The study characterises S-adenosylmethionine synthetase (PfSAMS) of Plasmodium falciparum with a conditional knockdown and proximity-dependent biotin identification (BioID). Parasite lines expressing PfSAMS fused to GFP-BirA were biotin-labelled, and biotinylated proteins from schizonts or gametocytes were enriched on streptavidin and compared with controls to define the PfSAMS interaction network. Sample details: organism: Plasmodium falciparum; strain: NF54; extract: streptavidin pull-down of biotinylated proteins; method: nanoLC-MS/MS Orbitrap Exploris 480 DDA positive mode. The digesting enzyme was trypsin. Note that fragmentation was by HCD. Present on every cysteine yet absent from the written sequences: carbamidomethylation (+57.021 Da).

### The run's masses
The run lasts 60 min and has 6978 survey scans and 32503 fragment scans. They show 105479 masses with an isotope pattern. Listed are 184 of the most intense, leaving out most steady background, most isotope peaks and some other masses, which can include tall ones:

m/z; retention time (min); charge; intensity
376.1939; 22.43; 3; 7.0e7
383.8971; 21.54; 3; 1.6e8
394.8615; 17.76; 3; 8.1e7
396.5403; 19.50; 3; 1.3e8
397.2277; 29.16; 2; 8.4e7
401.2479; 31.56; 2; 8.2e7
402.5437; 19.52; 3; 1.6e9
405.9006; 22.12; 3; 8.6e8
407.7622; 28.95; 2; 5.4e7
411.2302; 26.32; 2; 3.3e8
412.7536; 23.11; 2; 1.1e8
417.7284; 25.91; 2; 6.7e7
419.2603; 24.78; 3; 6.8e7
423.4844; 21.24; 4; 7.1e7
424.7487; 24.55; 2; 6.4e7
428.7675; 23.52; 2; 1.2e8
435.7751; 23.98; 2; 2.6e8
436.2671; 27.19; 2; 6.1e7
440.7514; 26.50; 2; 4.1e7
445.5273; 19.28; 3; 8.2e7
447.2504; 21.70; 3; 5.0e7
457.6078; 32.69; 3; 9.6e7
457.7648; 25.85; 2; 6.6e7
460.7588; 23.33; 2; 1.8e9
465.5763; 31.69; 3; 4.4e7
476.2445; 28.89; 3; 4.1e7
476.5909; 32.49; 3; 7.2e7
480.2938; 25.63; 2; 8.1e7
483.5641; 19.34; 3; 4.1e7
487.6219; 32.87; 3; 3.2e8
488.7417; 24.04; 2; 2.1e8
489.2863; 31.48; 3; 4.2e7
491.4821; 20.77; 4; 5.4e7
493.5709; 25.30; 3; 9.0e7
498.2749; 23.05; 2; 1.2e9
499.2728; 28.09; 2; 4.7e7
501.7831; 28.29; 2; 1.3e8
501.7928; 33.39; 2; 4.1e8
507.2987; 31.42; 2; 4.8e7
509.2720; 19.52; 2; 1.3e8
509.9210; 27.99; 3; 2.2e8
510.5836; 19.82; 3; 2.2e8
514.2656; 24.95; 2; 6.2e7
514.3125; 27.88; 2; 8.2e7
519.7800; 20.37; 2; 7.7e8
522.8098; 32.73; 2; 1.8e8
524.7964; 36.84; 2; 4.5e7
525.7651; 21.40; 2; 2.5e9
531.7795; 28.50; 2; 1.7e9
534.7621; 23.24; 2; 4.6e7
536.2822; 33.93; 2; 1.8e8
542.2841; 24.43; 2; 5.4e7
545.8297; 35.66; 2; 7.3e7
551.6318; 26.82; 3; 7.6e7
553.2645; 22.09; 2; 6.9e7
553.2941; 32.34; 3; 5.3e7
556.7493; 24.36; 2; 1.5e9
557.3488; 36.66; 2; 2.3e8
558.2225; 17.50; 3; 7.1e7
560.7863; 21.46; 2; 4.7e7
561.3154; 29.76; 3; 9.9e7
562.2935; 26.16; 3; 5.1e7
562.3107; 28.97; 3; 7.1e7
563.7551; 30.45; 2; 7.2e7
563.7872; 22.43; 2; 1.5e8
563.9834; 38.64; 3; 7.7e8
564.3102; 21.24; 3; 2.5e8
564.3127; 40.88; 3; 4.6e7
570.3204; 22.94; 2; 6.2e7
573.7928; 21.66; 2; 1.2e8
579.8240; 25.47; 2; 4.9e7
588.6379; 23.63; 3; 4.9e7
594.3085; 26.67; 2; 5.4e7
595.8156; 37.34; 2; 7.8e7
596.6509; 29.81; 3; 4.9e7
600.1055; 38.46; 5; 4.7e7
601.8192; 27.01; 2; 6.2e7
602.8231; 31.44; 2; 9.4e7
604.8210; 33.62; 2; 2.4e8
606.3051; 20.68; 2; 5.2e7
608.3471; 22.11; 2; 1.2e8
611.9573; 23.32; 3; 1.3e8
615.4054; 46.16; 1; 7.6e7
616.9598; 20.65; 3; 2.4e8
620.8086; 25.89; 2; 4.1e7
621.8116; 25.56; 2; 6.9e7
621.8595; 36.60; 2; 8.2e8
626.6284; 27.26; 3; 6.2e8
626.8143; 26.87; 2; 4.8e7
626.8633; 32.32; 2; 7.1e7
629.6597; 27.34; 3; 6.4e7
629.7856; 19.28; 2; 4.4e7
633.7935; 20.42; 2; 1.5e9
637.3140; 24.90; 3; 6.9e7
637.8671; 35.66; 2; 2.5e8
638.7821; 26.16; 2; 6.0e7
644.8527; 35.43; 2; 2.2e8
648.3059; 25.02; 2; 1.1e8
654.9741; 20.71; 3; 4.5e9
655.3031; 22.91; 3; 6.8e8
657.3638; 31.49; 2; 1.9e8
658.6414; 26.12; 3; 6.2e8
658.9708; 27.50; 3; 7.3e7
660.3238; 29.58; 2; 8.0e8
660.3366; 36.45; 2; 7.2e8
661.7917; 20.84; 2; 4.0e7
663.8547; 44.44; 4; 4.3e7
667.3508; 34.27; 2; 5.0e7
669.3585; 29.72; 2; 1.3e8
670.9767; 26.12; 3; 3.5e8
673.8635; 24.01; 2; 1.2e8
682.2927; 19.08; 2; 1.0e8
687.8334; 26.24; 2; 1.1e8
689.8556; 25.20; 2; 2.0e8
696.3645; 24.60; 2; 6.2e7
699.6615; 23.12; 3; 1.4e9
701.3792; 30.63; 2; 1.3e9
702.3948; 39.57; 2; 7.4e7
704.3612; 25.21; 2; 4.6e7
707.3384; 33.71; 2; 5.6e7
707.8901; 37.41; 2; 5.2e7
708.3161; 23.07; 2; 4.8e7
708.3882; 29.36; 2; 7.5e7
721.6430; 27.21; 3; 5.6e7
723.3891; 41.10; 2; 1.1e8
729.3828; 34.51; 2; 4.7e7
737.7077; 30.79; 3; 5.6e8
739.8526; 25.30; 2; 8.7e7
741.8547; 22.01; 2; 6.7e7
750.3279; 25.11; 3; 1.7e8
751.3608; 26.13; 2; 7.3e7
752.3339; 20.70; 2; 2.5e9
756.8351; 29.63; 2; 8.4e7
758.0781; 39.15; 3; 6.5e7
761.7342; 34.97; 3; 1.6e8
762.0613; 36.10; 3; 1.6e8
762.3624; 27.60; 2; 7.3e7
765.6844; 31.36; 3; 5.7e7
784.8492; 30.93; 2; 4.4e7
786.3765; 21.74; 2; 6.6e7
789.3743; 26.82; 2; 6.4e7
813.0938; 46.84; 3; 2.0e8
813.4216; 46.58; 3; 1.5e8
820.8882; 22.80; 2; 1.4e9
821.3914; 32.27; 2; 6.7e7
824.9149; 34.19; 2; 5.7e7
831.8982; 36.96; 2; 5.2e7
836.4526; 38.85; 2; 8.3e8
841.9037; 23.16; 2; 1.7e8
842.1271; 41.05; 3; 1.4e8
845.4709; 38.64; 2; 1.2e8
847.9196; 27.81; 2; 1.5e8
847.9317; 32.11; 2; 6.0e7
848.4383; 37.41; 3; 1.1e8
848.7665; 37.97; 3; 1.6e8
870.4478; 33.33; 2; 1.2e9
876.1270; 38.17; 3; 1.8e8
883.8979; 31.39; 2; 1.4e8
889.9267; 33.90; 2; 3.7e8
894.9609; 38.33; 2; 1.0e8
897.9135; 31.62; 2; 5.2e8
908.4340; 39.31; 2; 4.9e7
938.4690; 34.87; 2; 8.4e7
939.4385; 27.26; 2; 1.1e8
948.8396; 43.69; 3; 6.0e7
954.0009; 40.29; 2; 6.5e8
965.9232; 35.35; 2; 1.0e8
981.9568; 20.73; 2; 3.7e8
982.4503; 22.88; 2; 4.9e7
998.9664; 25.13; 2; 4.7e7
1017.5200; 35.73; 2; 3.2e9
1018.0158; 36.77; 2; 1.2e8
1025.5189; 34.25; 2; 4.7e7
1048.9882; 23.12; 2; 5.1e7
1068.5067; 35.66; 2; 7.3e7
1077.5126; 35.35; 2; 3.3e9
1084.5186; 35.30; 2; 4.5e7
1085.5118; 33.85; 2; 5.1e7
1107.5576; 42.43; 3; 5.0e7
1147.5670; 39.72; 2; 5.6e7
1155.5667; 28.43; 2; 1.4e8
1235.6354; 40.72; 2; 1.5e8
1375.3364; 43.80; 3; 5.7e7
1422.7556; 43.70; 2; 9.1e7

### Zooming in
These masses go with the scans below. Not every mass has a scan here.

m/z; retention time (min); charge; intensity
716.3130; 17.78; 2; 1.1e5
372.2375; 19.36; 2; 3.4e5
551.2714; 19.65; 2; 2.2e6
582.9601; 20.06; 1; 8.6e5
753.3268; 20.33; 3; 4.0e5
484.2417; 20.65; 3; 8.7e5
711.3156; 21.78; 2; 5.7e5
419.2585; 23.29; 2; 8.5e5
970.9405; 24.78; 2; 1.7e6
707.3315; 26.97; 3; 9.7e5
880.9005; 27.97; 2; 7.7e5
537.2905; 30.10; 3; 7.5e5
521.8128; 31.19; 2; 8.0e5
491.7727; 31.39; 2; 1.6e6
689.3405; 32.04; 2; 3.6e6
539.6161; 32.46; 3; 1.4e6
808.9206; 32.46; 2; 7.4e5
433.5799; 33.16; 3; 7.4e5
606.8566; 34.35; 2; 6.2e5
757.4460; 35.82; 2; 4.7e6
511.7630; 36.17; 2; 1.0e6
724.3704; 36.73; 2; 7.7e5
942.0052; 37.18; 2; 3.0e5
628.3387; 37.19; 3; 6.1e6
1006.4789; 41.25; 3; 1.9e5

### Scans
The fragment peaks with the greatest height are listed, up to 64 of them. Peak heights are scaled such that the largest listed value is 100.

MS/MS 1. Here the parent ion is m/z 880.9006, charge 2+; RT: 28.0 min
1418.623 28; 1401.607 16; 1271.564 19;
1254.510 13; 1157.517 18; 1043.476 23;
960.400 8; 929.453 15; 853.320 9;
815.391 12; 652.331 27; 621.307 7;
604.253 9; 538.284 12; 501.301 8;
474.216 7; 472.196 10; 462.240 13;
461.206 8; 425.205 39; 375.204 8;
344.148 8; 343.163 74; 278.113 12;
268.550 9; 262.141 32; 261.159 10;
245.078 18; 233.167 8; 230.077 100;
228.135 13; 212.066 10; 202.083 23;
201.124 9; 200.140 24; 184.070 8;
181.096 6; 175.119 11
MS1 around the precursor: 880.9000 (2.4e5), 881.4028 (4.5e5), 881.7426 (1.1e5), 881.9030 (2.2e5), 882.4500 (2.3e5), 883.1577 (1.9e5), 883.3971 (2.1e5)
ID: NDIFNNNNYNIYDK
Estimated probability: 99%
Interpreted peaks:
y2 +DK: 262.141
y3 +Y: 425.205
y4 +I: 538.284
y5 +N: 652.331
y6 +Y: 815.391
y7 +N: 929.453
y8 +N: 1043.476
y9 +N: 1157.517
y10 +N: 1271.564
y11 +F: 1418.623
b2 +ND: 230.077
b3 +I: 343.163
y11-NH3: 1401.607
b2-H2O: 212.066
a2: 202.083
internal NI-CO: 200.140
internal NI: 228.135
internal IF-CO: 233.167
internal IF: 261.159
internal NY: 278.113
internal IFN: 375.204

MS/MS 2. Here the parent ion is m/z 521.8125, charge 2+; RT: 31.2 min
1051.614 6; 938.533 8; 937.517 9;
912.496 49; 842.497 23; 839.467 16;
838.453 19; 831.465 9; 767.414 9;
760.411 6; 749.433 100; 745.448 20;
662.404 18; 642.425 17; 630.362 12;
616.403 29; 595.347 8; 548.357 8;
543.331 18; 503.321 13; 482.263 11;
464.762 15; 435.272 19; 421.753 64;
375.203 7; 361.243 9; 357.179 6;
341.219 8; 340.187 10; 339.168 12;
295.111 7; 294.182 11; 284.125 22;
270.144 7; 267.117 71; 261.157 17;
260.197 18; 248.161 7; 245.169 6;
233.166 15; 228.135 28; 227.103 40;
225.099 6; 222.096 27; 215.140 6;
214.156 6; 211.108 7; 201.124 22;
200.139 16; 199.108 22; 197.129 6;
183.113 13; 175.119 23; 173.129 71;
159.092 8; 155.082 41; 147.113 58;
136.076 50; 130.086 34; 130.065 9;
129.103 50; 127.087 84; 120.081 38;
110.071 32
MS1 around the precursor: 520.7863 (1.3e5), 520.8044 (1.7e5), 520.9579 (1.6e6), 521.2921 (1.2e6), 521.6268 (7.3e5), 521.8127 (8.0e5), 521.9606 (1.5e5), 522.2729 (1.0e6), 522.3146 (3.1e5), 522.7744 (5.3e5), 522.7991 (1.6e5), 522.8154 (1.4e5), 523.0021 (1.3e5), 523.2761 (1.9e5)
ID: SIPEIAALTK
Estimated probability: 99%
Interpreted peaks:
y1 +K: 147.113
y2 +T: 248.161
y3 +L: 361.243
y5 +AA: 503.321
y6 +I: 616.403
y7 +E: 745.448
y8 +P: 842.497
y8++: 421.753
b2 +SI: 201.124
y1-H2O: 129.103
y1-NH3: 130.086
b2-H2O: 183.113
a2: 173.129
internal IPE: 340.187
internal PEIAA: 482.263
internal PEIAAL: 595.347
Another precursor seems to contribute: GPEVQLVAHSPWLK, charge 3, m/z 520.96; its peaks: b2 155.082, y2 260.197, b3 284.125, y4 543.331, y5 630.362, y7 838.453

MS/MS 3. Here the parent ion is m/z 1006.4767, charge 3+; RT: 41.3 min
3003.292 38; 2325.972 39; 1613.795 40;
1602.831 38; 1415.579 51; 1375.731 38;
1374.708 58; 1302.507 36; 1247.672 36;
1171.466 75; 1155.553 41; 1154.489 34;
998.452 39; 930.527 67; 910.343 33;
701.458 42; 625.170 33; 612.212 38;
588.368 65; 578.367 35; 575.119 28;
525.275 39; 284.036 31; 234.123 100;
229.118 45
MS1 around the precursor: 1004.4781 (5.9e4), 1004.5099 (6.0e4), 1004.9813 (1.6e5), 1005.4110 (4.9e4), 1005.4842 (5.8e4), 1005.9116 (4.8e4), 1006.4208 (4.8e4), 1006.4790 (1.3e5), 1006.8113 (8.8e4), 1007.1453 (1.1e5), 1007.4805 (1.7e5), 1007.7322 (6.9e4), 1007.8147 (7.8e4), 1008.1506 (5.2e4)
ID: NFDDNDEHLAMIDIDTDINDISLIQK
Estimated probability: 90%
Interpreted peaks:
y5: 588.368
y6 +I: 701.458
y8 +ND: 930.527
y12: 1374.708
y14 +DI: 1602.831
b10: 1171.466
b11 +M: 1302.507
b12 +I: 1415.579
a2: 234.123
internal ID: 229.118

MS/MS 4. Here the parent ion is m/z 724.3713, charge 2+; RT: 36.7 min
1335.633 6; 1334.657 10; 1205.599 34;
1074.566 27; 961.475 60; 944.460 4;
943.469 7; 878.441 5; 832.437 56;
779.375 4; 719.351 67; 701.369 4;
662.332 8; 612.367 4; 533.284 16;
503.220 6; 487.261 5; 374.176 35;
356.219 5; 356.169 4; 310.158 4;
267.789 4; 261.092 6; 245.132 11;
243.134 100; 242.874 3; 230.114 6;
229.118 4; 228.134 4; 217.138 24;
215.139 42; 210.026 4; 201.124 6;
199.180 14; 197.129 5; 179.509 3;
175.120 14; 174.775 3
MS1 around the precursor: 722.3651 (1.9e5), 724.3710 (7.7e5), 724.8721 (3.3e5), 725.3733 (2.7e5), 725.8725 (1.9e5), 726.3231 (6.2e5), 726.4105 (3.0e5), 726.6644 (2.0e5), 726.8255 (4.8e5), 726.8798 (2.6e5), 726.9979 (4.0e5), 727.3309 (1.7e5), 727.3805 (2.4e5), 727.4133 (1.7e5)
ID: IEMLELGEMNIR
Estimated probability: 99%
Interpreted peaks:
y1 +R: 175.120
y4 +MNI: 533.284
y5 +E: 662.332
y6 +G: 719.351
y7 +L: 832.437
y8 +E: 961.475
y9 +L: 1074.566
y10 +M: 1205.599
y11 +E: 1334.657
b2 +IE: 243.134
b3 +M: 374.176
b4 +L: 487.261
y8-H2O: 943.469
y8-NH3: 944.460
b3-H2O: 356.169
a2: 215.139
internal ML-CO: 217.138
internal NI: 228.134
internal ML: 245.132
internal EM: 261.092
internal LEL: 356.219
internal EMLE: 503.220

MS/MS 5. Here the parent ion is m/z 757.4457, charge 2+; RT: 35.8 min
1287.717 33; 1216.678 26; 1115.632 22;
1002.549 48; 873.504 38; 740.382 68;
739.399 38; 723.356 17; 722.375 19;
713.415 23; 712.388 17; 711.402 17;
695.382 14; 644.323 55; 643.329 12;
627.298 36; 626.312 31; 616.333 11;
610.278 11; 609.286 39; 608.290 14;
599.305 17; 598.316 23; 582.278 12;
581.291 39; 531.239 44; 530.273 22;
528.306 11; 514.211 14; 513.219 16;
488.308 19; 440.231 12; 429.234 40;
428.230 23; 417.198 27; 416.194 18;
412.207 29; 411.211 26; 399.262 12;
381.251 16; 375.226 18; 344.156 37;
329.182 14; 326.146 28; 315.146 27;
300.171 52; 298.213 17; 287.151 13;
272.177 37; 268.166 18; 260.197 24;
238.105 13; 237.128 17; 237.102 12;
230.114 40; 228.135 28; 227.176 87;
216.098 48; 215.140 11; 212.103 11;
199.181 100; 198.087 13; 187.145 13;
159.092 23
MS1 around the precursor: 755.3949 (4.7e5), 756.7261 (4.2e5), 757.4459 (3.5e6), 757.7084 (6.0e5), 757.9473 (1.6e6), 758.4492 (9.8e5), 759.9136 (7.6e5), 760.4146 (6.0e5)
ID: ILATLEGNTIIDIK
Estimated probability: 99%
Interpreted peaks:
y2 +IK: 260.197
y3 +D: 375.226
y4 +I: 488.308
y8: 873.504
y9 +E: 1002.549
y10 +L: 1115.632
y11 +T: 1216.678
y12 +A: 1287.717
b2 +IL: 227.176
b3 +A: 298.213
b4 +T: 399.262
b4-H2O: 381.251
a2: 199.181
internal NTI: 329.182

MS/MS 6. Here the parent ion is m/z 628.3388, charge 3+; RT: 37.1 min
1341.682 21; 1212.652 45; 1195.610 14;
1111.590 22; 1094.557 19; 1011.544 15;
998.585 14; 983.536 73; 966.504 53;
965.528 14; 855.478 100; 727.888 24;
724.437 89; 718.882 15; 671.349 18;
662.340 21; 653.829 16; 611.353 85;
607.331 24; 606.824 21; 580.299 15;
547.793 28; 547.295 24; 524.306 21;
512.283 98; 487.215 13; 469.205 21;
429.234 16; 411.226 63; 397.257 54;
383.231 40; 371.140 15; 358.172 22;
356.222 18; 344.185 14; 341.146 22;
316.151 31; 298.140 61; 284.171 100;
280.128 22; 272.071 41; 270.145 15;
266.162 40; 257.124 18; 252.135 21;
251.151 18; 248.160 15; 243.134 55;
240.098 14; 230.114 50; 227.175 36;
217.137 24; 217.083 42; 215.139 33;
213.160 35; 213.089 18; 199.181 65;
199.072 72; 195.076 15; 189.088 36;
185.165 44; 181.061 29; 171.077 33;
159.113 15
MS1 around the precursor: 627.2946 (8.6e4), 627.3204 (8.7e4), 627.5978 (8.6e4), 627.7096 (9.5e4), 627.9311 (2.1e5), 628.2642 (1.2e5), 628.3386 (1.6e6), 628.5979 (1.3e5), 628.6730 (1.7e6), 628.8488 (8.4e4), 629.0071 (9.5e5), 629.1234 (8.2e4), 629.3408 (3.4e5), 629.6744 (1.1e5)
ID: ESVLLETQQMLVDIHK
Estimated probability: 99%
Interpreted peaks:
y2 +HK: 284.171
y3 +I: 397.257
y4 +D: 512.283
y5 +V: 611.353
y6 +L: 724.437
y7 +M: 855.478
y8 +Q: 983.536
y9 +Q: 1111.590
y10 +T: 1212.652
y10++: 606.824
y11 +E: 1341.682
y12++ +L: 727.888
b2 +ES: 217.083
b3 +V: 316.151
b4 +L: 429.234
y2-H2O: 266.162
y8-H2O: 965.528
y8-NH3: 966.504
y9-NH3: 1094.557
y9-H2O++: 547.295
y9-NH3++: 547.793
y10-NH3: 1195.610
y11-H2O++: 662.340
y12-H2O++: 718.882
b2-H2O: 199.072
b3-H2O: 298.140
b4-H2O: 411.226
b5-H2O: 524.306
a2: 189.088
internal VL-CO: 185.165
internal LL-CO: 199.181
internal VL: 213.160
internal LE-CO: 215.139
internal LL: 227.175
internal TQ: 230.114
internal LE: 243.134
internal IH: 251.151
internal QQ: 257.124
internal TQQ: 358.172
internal ETQQ: 487.215

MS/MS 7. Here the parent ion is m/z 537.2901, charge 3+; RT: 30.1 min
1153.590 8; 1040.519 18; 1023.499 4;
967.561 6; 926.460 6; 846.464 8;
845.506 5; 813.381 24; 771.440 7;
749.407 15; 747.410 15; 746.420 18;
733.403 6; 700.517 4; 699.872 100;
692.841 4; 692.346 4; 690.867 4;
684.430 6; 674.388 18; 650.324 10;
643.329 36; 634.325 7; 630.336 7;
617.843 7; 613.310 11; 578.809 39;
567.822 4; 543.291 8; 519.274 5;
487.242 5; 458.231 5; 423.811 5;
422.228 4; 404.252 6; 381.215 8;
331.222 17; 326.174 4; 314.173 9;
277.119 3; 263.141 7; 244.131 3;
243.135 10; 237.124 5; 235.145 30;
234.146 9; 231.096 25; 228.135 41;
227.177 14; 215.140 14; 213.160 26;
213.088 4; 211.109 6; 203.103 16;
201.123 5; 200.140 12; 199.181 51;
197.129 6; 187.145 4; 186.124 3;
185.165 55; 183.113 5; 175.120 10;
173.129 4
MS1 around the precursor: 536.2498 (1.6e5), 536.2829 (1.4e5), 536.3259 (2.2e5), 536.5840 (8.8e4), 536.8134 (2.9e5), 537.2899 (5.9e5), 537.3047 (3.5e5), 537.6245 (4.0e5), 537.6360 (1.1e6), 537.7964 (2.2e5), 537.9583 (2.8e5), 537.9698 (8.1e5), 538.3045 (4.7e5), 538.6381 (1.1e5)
ID: LITEINIYMDKEK
Estimated probability: 99%
Interpreted peaks:
y3 +KEK: 404.252
y4 +D: 519.274
y5 +M: 650.324
y6 +Y: 813.381
y7 +I: 926.460
y8 +N: 1040.519
y9 +I: 1153.590
y11++ +TE: 692.346
b2 +LI: 227.177
y8-NH3: 1023.499
a2: 199.181
y11++ isotope: 692.841

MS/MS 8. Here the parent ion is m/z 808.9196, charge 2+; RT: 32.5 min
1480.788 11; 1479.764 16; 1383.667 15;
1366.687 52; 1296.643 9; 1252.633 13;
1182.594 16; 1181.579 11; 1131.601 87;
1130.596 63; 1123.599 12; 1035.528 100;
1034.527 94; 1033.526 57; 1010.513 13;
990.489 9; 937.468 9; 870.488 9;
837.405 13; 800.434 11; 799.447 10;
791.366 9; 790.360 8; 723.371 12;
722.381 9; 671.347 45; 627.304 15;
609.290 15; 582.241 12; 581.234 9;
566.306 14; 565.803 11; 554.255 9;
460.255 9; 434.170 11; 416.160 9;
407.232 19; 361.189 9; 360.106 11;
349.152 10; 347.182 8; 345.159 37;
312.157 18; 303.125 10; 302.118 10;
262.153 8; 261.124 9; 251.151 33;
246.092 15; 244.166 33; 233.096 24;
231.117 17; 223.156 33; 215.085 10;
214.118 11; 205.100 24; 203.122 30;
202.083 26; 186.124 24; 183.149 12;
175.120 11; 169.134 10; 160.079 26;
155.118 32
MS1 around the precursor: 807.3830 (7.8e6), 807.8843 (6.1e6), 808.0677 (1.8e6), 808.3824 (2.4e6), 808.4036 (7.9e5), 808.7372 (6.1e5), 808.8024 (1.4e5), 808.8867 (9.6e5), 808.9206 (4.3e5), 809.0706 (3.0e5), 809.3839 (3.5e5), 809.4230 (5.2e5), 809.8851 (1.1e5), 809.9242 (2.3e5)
ID: HLNELETIIYESR
Estimated probability: 99%
Interpreted peaks:
y1 +R: 175.120
y2 +S: 262.153
y4 +YE: 554.255
y8: 1010.513
y9 +L: 1123.599
y10 +E: 1252.633
y11 +N: 1366.687
y12 +L: 1479.764
b2 +HL: 251.151
b7: 837.405
b3-H2O: 347.182
a2: 223.156

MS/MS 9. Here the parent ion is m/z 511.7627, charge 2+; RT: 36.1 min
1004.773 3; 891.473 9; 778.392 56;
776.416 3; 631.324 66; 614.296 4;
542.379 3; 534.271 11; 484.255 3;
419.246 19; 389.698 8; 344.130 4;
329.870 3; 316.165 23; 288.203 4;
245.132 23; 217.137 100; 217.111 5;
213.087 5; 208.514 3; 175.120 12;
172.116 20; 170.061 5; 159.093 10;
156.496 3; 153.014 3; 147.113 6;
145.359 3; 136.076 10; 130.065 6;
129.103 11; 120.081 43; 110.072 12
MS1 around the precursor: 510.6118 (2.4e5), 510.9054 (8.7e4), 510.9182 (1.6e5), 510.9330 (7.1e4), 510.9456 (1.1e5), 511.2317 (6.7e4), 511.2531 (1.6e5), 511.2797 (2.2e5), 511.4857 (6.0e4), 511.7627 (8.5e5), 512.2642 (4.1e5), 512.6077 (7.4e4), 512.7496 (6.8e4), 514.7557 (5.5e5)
ID: MIFPDMLR
Estimated probability: 99%
Interpreted peaks:
y1 +R: 175.120
y2 +L: 288.203
y3 +M: 419.246
y4 +D: 534.271
y5 +P: 631.324
y5++: 316.165
y6 +F: 778.392
y6++: 389.698
y7 +I: 891.473
b2 +MI: 245.132
y5-NH3: 614.296
a2: 217.137
internal PD: 213.087
internal PDM: 344.130
imm(F): 120.081

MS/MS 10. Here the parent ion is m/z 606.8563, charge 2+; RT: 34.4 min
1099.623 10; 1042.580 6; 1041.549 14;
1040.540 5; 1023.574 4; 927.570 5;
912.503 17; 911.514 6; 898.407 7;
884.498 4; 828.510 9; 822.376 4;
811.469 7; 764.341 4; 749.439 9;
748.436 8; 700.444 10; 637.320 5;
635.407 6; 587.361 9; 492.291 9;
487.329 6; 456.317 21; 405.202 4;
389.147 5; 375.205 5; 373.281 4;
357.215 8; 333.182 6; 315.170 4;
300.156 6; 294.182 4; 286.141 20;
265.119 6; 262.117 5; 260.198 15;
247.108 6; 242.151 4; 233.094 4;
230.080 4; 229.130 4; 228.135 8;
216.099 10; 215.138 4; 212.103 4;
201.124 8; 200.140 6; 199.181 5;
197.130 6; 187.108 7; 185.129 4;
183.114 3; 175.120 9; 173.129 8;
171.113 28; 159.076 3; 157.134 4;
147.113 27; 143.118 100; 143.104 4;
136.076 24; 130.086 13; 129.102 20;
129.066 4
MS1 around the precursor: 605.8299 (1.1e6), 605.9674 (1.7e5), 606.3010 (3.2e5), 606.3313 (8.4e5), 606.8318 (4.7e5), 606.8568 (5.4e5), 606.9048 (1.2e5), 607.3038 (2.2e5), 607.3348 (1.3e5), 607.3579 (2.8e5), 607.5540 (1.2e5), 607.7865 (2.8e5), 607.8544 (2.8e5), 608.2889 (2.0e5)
ID: IGDVQLMPVIK
Estimated probability: 99%
Interpreted peaks:
y1 +K: 147.113
y2 +I: 260.198
y4 +PV: 456.317
y5 +M: 587.361
y5++: 294.182
y6 +L: 700.444
y7 +Q: 828.510
y8 +V: 927.570
y10 +GD: 1099.623
b2 +IG: 171.113
b3 +D: 286.141
y1-H2O: 129.102
y1-NH3: 130.086
y7-NH3: 811.469
a2: 143.118
internal PV: 197.130
internal VQ-CO: 200.140
internal VQ: 228.135
internal QL: 242.151
Another precursor seems to contribute: GIEYNFNLLK, charge 2, m/z 605.83; its peaks: b3 300.156, y3 373.281, y6 748.436, y8 1040.540

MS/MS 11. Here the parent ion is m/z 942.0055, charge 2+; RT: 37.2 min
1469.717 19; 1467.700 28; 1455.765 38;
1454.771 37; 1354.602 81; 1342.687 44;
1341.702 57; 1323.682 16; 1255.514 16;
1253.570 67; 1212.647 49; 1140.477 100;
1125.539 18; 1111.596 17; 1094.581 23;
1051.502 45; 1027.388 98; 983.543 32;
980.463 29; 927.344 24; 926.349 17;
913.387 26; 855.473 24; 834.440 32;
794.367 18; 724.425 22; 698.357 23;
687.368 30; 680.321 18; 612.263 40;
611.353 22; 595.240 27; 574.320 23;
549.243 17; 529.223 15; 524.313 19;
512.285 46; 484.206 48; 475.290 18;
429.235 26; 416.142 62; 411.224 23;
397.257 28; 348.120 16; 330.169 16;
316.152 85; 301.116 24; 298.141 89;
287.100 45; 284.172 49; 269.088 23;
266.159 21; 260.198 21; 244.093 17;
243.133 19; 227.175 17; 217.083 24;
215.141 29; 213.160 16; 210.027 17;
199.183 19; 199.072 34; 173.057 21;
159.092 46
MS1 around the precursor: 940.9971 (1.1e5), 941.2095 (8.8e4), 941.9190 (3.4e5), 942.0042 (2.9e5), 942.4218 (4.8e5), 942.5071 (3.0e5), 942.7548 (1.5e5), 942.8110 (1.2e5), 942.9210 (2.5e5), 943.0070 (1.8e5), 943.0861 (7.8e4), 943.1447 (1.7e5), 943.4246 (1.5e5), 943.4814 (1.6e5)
The same neutral mass as scan 6, in a different charge state and at about the same time. Recurring here: scan 6's y2, y3, y4, y5, y7, y8, y9 and y10.
ID: ESVLLETQQMLVDIHK
Estimated probability: 99%
Interpreted peaks:
y2 +HK: 284.172
y3 +I: 397.257
y4 +D: 512.285
y5 +V: 611.353
y7 +ML: 855.473
y8 +Q: 983.543
y9 +Q: 1111.596
y10 +T: 1212.647
y12 +LE: 1454.771
b2 +ES: 217.083
b3 +V: 316.152
b4 +L: 429.235
y11-H2O: 1323.682
b2-H2O: 199.072
b3-H2O: 298.141
b4-H2O: 411.224
b5-H2O: 524.313
b13-NH3: 1469.717
y12 isotope: 1455.765

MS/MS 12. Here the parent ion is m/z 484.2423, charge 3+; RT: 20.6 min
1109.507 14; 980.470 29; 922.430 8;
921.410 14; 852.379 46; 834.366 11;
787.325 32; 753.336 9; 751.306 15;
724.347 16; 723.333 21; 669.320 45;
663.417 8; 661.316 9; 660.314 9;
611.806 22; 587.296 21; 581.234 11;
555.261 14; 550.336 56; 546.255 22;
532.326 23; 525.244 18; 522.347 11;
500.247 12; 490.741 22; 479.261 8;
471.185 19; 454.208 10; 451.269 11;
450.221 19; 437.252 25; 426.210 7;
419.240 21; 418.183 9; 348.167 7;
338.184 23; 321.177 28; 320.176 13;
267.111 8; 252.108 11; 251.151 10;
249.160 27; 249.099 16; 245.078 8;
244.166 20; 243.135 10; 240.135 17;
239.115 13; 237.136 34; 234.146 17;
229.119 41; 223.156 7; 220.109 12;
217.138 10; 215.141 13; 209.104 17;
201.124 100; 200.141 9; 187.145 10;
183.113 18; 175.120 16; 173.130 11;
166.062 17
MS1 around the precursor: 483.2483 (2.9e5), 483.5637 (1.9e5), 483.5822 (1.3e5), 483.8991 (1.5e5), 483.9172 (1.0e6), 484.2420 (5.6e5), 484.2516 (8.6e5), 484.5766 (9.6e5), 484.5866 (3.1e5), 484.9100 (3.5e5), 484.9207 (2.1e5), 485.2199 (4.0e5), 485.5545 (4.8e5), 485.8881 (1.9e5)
ID: IDLEKECIESSK
Estimated probability: 99%
Interpreted peaks:
y2 +SK: 234.146
y3 +S: 321.177
y4 +E: 450.221
y6 +CI: 723.333
y7 +E: 852.379
y8 +K: 980.470
y8++: 490.741
y9 +E: 1109.507
y9++: 555.261
y10++ +L: 611.806
y11++ +D: 669.320
b2 +ID: 229.119
y7-H2O: 834.366
y7-NH3++: 418.183
y9-H2O++: 546.255
y11-H2O++: 660.314
a2: 201.124

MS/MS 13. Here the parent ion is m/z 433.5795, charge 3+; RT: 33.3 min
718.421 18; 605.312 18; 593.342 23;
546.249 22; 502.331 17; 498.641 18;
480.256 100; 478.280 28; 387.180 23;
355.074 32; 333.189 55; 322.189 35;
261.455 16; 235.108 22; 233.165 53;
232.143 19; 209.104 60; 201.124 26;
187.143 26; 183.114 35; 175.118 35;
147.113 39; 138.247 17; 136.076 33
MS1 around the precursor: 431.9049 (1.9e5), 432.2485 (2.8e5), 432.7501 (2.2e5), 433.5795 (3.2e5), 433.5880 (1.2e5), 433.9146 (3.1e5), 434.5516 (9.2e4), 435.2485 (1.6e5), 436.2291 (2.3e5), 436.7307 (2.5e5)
ID: AHIVGIDIFTGR
Estimated probability: 99%
Interpreted peaks:
y1 +R: 175.118
y2 +G: 232.143
y3 +T: 333.189
y4 +F: 480.256
y5 +I: 593.342
b2 +AH: 209.104
b3 +I: 322.189
b5 +VG: 478.280

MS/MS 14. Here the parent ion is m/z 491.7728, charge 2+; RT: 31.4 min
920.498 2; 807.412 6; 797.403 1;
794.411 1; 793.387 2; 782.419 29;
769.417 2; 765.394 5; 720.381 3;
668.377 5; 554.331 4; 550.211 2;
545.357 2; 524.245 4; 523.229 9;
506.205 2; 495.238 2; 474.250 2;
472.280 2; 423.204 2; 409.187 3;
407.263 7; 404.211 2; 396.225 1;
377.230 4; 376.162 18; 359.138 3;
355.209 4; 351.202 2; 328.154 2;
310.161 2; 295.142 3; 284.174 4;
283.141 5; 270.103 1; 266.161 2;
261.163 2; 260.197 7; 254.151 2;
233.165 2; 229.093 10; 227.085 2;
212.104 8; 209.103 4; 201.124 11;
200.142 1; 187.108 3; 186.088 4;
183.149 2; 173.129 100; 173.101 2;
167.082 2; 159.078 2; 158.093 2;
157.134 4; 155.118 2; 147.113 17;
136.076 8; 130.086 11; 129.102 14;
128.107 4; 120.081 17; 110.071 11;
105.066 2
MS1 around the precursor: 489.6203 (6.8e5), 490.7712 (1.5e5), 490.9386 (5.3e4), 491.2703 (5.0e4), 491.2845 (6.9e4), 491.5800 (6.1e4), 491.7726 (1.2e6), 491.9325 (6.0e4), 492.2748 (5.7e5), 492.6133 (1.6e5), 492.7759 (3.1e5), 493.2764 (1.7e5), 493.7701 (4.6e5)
ID: SINNFFIK
Estimated probability: 99%
Interpreted peaks:
y1 +K: 147.113
y2 +I: 260.197
y3 +F: 407.263
y4 +F: 554.331
y5 +N: 668.377
y6 +N: 782.419
b2 +SI: 201.124
y1-H2O: 129.102
y1-NH3: 130.086
y6-NH3: 765.394
a2: 173.129
internal NN: 229.093
internal FF: 295.142
internal NNF: 376.162
internal NFF: 409.187
internal NNFF: 523.229
imm(F): 120.081

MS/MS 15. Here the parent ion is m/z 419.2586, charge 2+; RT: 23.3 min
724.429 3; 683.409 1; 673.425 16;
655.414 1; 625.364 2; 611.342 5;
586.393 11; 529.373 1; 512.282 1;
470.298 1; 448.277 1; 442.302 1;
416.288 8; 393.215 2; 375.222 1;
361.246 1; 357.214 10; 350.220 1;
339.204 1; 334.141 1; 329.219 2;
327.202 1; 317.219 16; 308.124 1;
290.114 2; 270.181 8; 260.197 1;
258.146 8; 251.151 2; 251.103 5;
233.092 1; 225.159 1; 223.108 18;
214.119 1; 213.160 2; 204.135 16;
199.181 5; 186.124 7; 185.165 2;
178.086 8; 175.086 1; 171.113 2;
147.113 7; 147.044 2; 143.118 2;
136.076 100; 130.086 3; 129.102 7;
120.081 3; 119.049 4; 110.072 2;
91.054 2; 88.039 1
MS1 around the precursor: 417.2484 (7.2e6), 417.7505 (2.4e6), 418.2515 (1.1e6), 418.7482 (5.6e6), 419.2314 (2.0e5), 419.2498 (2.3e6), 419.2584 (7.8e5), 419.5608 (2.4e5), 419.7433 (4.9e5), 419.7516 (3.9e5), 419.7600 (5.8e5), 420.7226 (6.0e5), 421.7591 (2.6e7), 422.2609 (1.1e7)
ID: ILYSTLK
Estimated probability: 99%
Interpreted peaks:
y1 +K: 147.113
y2 +L: 260.197
y3 +T: 361.246
y4 +S: 448.277
y5 +Y: 611.342
y6 +L: 724.429
y1-H2O: 129.102
y1-NH3: 130.086
a2: 199.181
internal YS-CO: 223.108
internal YS-H2O: 233.092
internal YS: 251.103
imm(Y): 136.076

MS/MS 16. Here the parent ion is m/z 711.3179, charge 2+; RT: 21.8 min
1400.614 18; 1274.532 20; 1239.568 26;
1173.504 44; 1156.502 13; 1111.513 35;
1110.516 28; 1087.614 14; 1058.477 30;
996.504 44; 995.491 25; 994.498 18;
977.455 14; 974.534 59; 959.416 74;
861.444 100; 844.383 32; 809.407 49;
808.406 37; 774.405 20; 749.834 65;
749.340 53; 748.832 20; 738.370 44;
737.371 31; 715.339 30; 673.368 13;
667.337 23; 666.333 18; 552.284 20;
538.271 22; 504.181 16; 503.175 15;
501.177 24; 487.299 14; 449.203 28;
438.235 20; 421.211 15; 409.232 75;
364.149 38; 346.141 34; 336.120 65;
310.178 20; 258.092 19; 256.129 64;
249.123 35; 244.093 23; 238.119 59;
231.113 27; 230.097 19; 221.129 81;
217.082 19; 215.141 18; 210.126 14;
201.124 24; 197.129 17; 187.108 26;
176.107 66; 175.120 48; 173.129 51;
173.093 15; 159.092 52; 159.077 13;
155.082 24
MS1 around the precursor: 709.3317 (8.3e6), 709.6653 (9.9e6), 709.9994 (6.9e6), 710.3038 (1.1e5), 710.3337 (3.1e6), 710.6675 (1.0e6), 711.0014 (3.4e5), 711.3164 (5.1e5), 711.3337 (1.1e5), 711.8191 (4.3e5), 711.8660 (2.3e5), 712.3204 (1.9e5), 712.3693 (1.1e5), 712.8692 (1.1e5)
ID: FTDVDEYNQYK
Estimated probability: 99%
Interpreted peaks:
y2 +YK: 310.178
y3 +Q: 438.235
y4 +N: 552.284
y5 +Y: 715.339
y6 +E: 844.383
y7 +D: 959.416
y8 +V: 1058.477
y9 +D: 1173.504
b2 +FT: 249.123
b3 +D: 364.149
y3-NH3: 421.211
b2-H2O: 231.113
b3-H2O: 346.141
a2: 221.129
Another precursor seems to contribute: DGYLISTGEPSKR, charge 2, m/z 711.87; its peaks: y1 175.120, b3 336.120, b4 449.203, y4 487.299, y7 774.405, y8 861.444, y10 1087.614

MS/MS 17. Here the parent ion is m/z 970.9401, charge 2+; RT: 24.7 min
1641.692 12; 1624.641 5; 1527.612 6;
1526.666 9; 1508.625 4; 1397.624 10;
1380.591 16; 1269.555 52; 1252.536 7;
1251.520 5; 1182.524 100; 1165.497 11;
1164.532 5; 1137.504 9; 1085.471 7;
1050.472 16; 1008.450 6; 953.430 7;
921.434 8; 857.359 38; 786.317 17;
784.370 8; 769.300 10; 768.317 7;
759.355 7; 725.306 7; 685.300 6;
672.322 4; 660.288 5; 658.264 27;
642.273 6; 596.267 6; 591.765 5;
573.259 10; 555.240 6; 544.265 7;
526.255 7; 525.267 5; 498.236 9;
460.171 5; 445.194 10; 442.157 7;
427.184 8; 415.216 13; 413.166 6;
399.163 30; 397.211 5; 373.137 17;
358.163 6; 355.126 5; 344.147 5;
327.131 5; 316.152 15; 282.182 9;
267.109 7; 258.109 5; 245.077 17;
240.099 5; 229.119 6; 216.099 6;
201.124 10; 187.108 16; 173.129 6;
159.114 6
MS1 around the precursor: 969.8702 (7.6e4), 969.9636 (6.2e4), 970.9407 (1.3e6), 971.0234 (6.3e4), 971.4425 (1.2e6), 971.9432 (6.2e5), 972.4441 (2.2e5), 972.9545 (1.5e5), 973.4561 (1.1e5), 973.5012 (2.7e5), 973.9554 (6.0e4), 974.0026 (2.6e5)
ID: VSIDEQSPDIAQCVHEN
Estimated probability: 99%
Interpreted peaks:
y3 +HEN: 399.163
y4 +V: 498.236
y5 +C: 658.264
y6 +Q: 786.317
y7 +A: 857.359
y9 +DI: 1085.471
y10 +P: 1182.524
y10++: 591.765
y11 +S: 1269.555
y12 +Q: 1397.624
y13 +E: 1526.666
y14 +D: 1641.692
b2 +VS: 187.108
b4 +ID: 415.216
b5 +E: 544.265
b6 +Q: 672.322
b7 +S: 759.355
y2-NH3: 245.077
y6-H2O: 768.317
y6-NH3: 769.300
y10-NH3: 1165.497
y11-NH3: 1252.536
y12-NH3: 1380.591
y14-NH3: 1624.641
b3-H2O: 282.182
b4-H2O: 397.211
b5-H2O: 526.255
b9-H2O: 953.430
a2: 159.114
internal SI-CO: 173.129
internal SI: 201.124
internal QS: 216.099
internal ID: 229.119
internal EQ-H2O: 240.099
internal EQ: 258.109
internal HE: 267.109
internal SID: 316.152
internal DEQ-H2O: 355.126
internal IDE: 358.163
internal DEQ: 373.137
internal SIDE: 445.194
internal DEQS: 460.171
internal PDIAQ: 525.267
internal PDIAQC: 685.300

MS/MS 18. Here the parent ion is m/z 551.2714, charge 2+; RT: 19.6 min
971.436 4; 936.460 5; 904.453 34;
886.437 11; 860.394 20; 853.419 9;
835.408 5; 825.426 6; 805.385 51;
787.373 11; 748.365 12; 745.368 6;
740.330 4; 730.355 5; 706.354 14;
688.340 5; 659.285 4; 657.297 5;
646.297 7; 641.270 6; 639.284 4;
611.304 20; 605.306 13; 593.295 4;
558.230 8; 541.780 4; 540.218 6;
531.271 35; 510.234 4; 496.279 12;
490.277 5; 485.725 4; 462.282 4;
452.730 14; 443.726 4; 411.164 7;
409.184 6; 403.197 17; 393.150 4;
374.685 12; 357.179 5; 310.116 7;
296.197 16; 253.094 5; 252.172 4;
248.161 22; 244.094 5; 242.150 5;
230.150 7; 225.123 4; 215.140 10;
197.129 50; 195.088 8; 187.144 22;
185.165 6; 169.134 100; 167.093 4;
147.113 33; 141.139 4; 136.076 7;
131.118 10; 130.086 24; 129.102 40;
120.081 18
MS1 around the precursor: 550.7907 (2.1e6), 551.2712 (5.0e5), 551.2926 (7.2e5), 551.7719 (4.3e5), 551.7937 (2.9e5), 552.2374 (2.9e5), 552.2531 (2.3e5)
ID: IQDVDPVCR
Estimated probability: 90%
Interpreted peaks:
y4: 531.271
y5 +D: 646.297
y6 +V: 745.368
y7 +D: 860.394
b2 +IQ: 242.150
b3 +D: 357.179
y8-H2O++: 485.725
b2-NH3: 225.123

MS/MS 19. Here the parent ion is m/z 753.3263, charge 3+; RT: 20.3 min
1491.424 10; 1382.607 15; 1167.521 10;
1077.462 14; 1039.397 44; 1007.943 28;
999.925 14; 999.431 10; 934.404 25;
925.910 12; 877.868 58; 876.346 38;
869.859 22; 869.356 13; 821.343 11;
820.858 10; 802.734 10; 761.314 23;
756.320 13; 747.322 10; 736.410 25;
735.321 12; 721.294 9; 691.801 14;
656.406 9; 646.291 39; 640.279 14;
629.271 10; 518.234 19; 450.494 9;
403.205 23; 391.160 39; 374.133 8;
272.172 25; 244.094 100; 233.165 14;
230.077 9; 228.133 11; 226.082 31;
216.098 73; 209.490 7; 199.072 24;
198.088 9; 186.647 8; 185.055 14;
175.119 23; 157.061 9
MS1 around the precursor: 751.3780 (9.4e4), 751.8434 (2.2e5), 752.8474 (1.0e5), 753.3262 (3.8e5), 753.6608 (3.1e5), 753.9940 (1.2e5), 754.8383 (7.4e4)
ID: NEFINEETNKYDDQDNNR
Estimated probability: 99%
Interpreted peaks:
y1 +R: 175.119
y3 +NN: 403.205
y4 +D: 518.234
y5 +Q: 646.291
y6 +D: 761.314
y7 +D: 876.346
y8 +Y: 1039.397
y9 +K: 1167.521
y11++ +TN: 691.801
y12++ +E: 756.320
y13++ +E: 820.858
y14++ +N: 877.868
y15++ +I: 934.404
y16++ +F: 1007.943
b2 +NE: 244.094
b3 +F: 391.160
b6 +INE: 747.322
b11: 1382.607
y5-NH3: 629.271
y14-NH3++: 869.356
y15-NH3++: 925.910
y16-NH3++: 999.431
b2-H2O: 226.082
b3-NH3: 374.133
a2: 216.098
internal IN: 228.133
internal DN: 230.077
y14-NH3++ isotope: 869.859
y16-NH3++ isotope: 999.925

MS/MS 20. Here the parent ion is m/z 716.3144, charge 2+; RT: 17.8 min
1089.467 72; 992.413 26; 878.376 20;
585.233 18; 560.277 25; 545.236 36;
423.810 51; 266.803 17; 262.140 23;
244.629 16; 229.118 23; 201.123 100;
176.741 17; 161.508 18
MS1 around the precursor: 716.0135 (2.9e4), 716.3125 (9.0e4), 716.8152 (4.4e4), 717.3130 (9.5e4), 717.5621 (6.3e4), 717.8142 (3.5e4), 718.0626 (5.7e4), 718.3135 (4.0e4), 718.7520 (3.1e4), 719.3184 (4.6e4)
ID: DINPNDNCINDK
Estimated probability: 90%
Interpreted peaks:
y2 +DK: 262.140
y7: 878.376
y8 +N: 992.413
y9 +P: 1089.467
y9++: 545.236
b2 +DI: 229.118
a2: 201.123

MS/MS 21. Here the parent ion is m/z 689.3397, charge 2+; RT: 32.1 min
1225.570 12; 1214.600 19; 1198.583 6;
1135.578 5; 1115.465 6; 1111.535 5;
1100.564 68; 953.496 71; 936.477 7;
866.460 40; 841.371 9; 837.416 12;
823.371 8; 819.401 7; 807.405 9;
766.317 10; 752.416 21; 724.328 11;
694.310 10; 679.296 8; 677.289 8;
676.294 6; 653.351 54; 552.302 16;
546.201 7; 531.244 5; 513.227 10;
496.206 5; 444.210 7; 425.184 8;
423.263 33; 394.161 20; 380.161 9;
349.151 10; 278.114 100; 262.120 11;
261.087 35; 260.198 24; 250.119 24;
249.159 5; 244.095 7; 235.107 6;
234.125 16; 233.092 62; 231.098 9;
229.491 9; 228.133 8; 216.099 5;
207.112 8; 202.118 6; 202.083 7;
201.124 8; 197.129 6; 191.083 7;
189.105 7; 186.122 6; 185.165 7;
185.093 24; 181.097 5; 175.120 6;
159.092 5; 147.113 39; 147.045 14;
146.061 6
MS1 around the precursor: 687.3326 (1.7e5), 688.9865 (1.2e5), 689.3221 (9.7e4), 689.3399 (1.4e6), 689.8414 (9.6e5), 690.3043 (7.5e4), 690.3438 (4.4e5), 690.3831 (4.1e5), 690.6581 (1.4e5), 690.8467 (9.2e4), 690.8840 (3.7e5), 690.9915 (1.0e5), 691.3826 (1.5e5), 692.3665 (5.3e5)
ID: YNFSNVTEYIK
Estimated probability: 99%
Interpreted peaks:
y1 +K: 147.113
y2 +I: 260.198
y3 +Y: 423.263
y4 +E: 552.302
y5 +T: 653.351
y6 +V: 752.416
y7 +N: 866.460
y8 +S: 953.496
y9 +F: 1100.564
y10 +N: 1214.600
b2 +YN: 278.114
b3 +F: 425.184
y8-NH3: 936.477
b2-NH3: 261.087
a2: 250.119
internal VT: 201.124
internal SN: 202.083
internal FS-CO: 207.112
internal TE: 231.098
internal NF-CO: 234.125
internal FS: 235.107
internal NF: 262.120
internal NFS: 349.151
internal TEY: 394.161
internal NVTE: 444.210

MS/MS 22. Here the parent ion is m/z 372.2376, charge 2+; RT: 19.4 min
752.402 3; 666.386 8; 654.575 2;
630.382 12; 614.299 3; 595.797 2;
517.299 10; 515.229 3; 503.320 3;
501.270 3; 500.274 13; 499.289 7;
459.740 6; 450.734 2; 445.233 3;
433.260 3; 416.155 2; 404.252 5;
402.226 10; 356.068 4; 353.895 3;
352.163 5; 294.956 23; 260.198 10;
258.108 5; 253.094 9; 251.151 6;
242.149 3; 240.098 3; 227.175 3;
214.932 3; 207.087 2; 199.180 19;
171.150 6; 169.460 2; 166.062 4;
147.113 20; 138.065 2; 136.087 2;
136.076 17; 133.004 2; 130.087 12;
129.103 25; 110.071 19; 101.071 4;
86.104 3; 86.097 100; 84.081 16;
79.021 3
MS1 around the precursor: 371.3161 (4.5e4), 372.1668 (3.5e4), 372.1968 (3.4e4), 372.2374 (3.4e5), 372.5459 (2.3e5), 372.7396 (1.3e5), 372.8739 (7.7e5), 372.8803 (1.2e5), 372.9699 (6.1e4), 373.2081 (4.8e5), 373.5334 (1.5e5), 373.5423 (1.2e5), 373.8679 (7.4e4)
ID: ILEAGIK
Estimated probability: 55%
Other possibilities: something unlisted 45%
Interpreted peaks:
y1 +K: 147.113
y2 +I: 260.198
y5 +EAG: 517.299
y6 +L: 630.382
b2 +IL: 227.175
y1-H2O: 129.103
y1-NH3: 130.087
y5-H2O: 499.289
y5-NH3: 500.274
a2: 199.180
internal EAG-H2O: 240.098
internal AGI: 242.149
internal EAG: 258.108
imm(K-NH3): 84.081
imm(L/I): 86.097
Another precursor seems to contribute: VVDHYVGSLK, charge 3, m/z 372.87; its peaks: y4 404.252, y5 503.320, b5 614.299, y6 666.386

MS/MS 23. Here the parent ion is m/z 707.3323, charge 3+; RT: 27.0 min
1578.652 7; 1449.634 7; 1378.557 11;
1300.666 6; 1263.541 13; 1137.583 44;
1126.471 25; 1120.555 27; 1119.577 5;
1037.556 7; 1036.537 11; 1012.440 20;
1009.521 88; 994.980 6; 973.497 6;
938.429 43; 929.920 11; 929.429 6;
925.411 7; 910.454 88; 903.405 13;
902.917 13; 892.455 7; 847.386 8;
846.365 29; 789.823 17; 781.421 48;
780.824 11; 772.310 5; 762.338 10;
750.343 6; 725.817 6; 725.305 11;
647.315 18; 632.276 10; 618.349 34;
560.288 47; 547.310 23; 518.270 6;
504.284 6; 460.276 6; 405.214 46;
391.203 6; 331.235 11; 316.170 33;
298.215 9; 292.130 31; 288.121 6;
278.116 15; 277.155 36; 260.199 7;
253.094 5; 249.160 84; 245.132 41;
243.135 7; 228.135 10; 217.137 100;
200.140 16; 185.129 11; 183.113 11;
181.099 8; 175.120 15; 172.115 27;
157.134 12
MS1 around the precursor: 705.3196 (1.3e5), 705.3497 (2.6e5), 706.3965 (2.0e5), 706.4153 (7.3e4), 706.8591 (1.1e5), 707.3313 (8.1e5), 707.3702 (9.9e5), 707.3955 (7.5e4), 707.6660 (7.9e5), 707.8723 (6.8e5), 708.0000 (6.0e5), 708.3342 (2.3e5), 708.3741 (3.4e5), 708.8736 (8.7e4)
ID: MLAIIEADHNSYDENTQR
Estimated probability: 99%
Interpreted peaks:
y1 +R: 175.120
y4 +NTQ: 518.270
y5 +E: 647.315
y6 +D: 762.338
y7 +Y: 925.411
y8 +S: 1012.440
y9 +N: 1126.471
y10 +H: 1263.541
y10++: 632.276
y11 +D: 1378.557
y12++ +A: 725.305
y13 +E: 1578.652
y13++: 789.823
y14++ +I: 846.365
y15++ +I: 902.917
y16++ +A: 938.429
y17++ +L: 994.980
b2 +ML: 245.132
b3 +A: 316.170
y13-H2O++: 780.824
y16-H2O++: 929.429
y16-NH3++: 929.920
a2: 217.137
internal LAI: 298.215

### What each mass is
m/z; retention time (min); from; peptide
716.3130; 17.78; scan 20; DINPNDNCINDK
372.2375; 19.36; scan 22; ILEAGIK (uncertain)
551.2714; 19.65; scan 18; IQDVDPVCR
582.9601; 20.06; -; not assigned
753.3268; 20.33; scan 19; NEFINEETNKYDDQDNNR
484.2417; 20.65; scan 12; IDLEKECIESSK
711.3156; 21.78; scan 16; FTDVDEYNQYK
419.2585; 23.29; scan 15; ILYSTLK
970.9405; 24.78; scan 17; VSIDEQSPDIAQCVHEN
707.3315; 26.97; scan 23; MLAIIEADHNSYDENTQR
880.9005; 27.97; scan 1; NDIFNNNNYNIYDK
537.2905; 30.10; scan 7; LITEINIYMDKEK
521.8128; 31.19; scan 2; SIPEIAALTK
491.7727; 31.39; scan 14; SINNFFIK
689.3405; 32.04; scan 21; YNFSNVTEYIK
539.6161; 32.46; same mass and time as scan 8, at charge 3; HLNELETIIYESR
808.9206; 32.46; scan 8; HLNELETIIYESR
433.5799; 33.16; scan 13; AHIVGIDIFTGR
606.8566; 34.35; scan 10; IGDVQLMPVIK
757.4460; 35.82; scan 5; ILATLEGNTIIDIK
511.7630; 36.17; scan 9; MIFPDMLR
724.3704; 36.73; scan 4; IEMLELGEMNIR
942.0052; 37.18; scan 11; ESVLLETQQMLVDIHK
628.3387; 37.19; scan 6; ESVLLETQQMLVDIHK
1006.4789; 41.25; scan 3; NFDDNDEHLAMIDIDTDINDISLIQK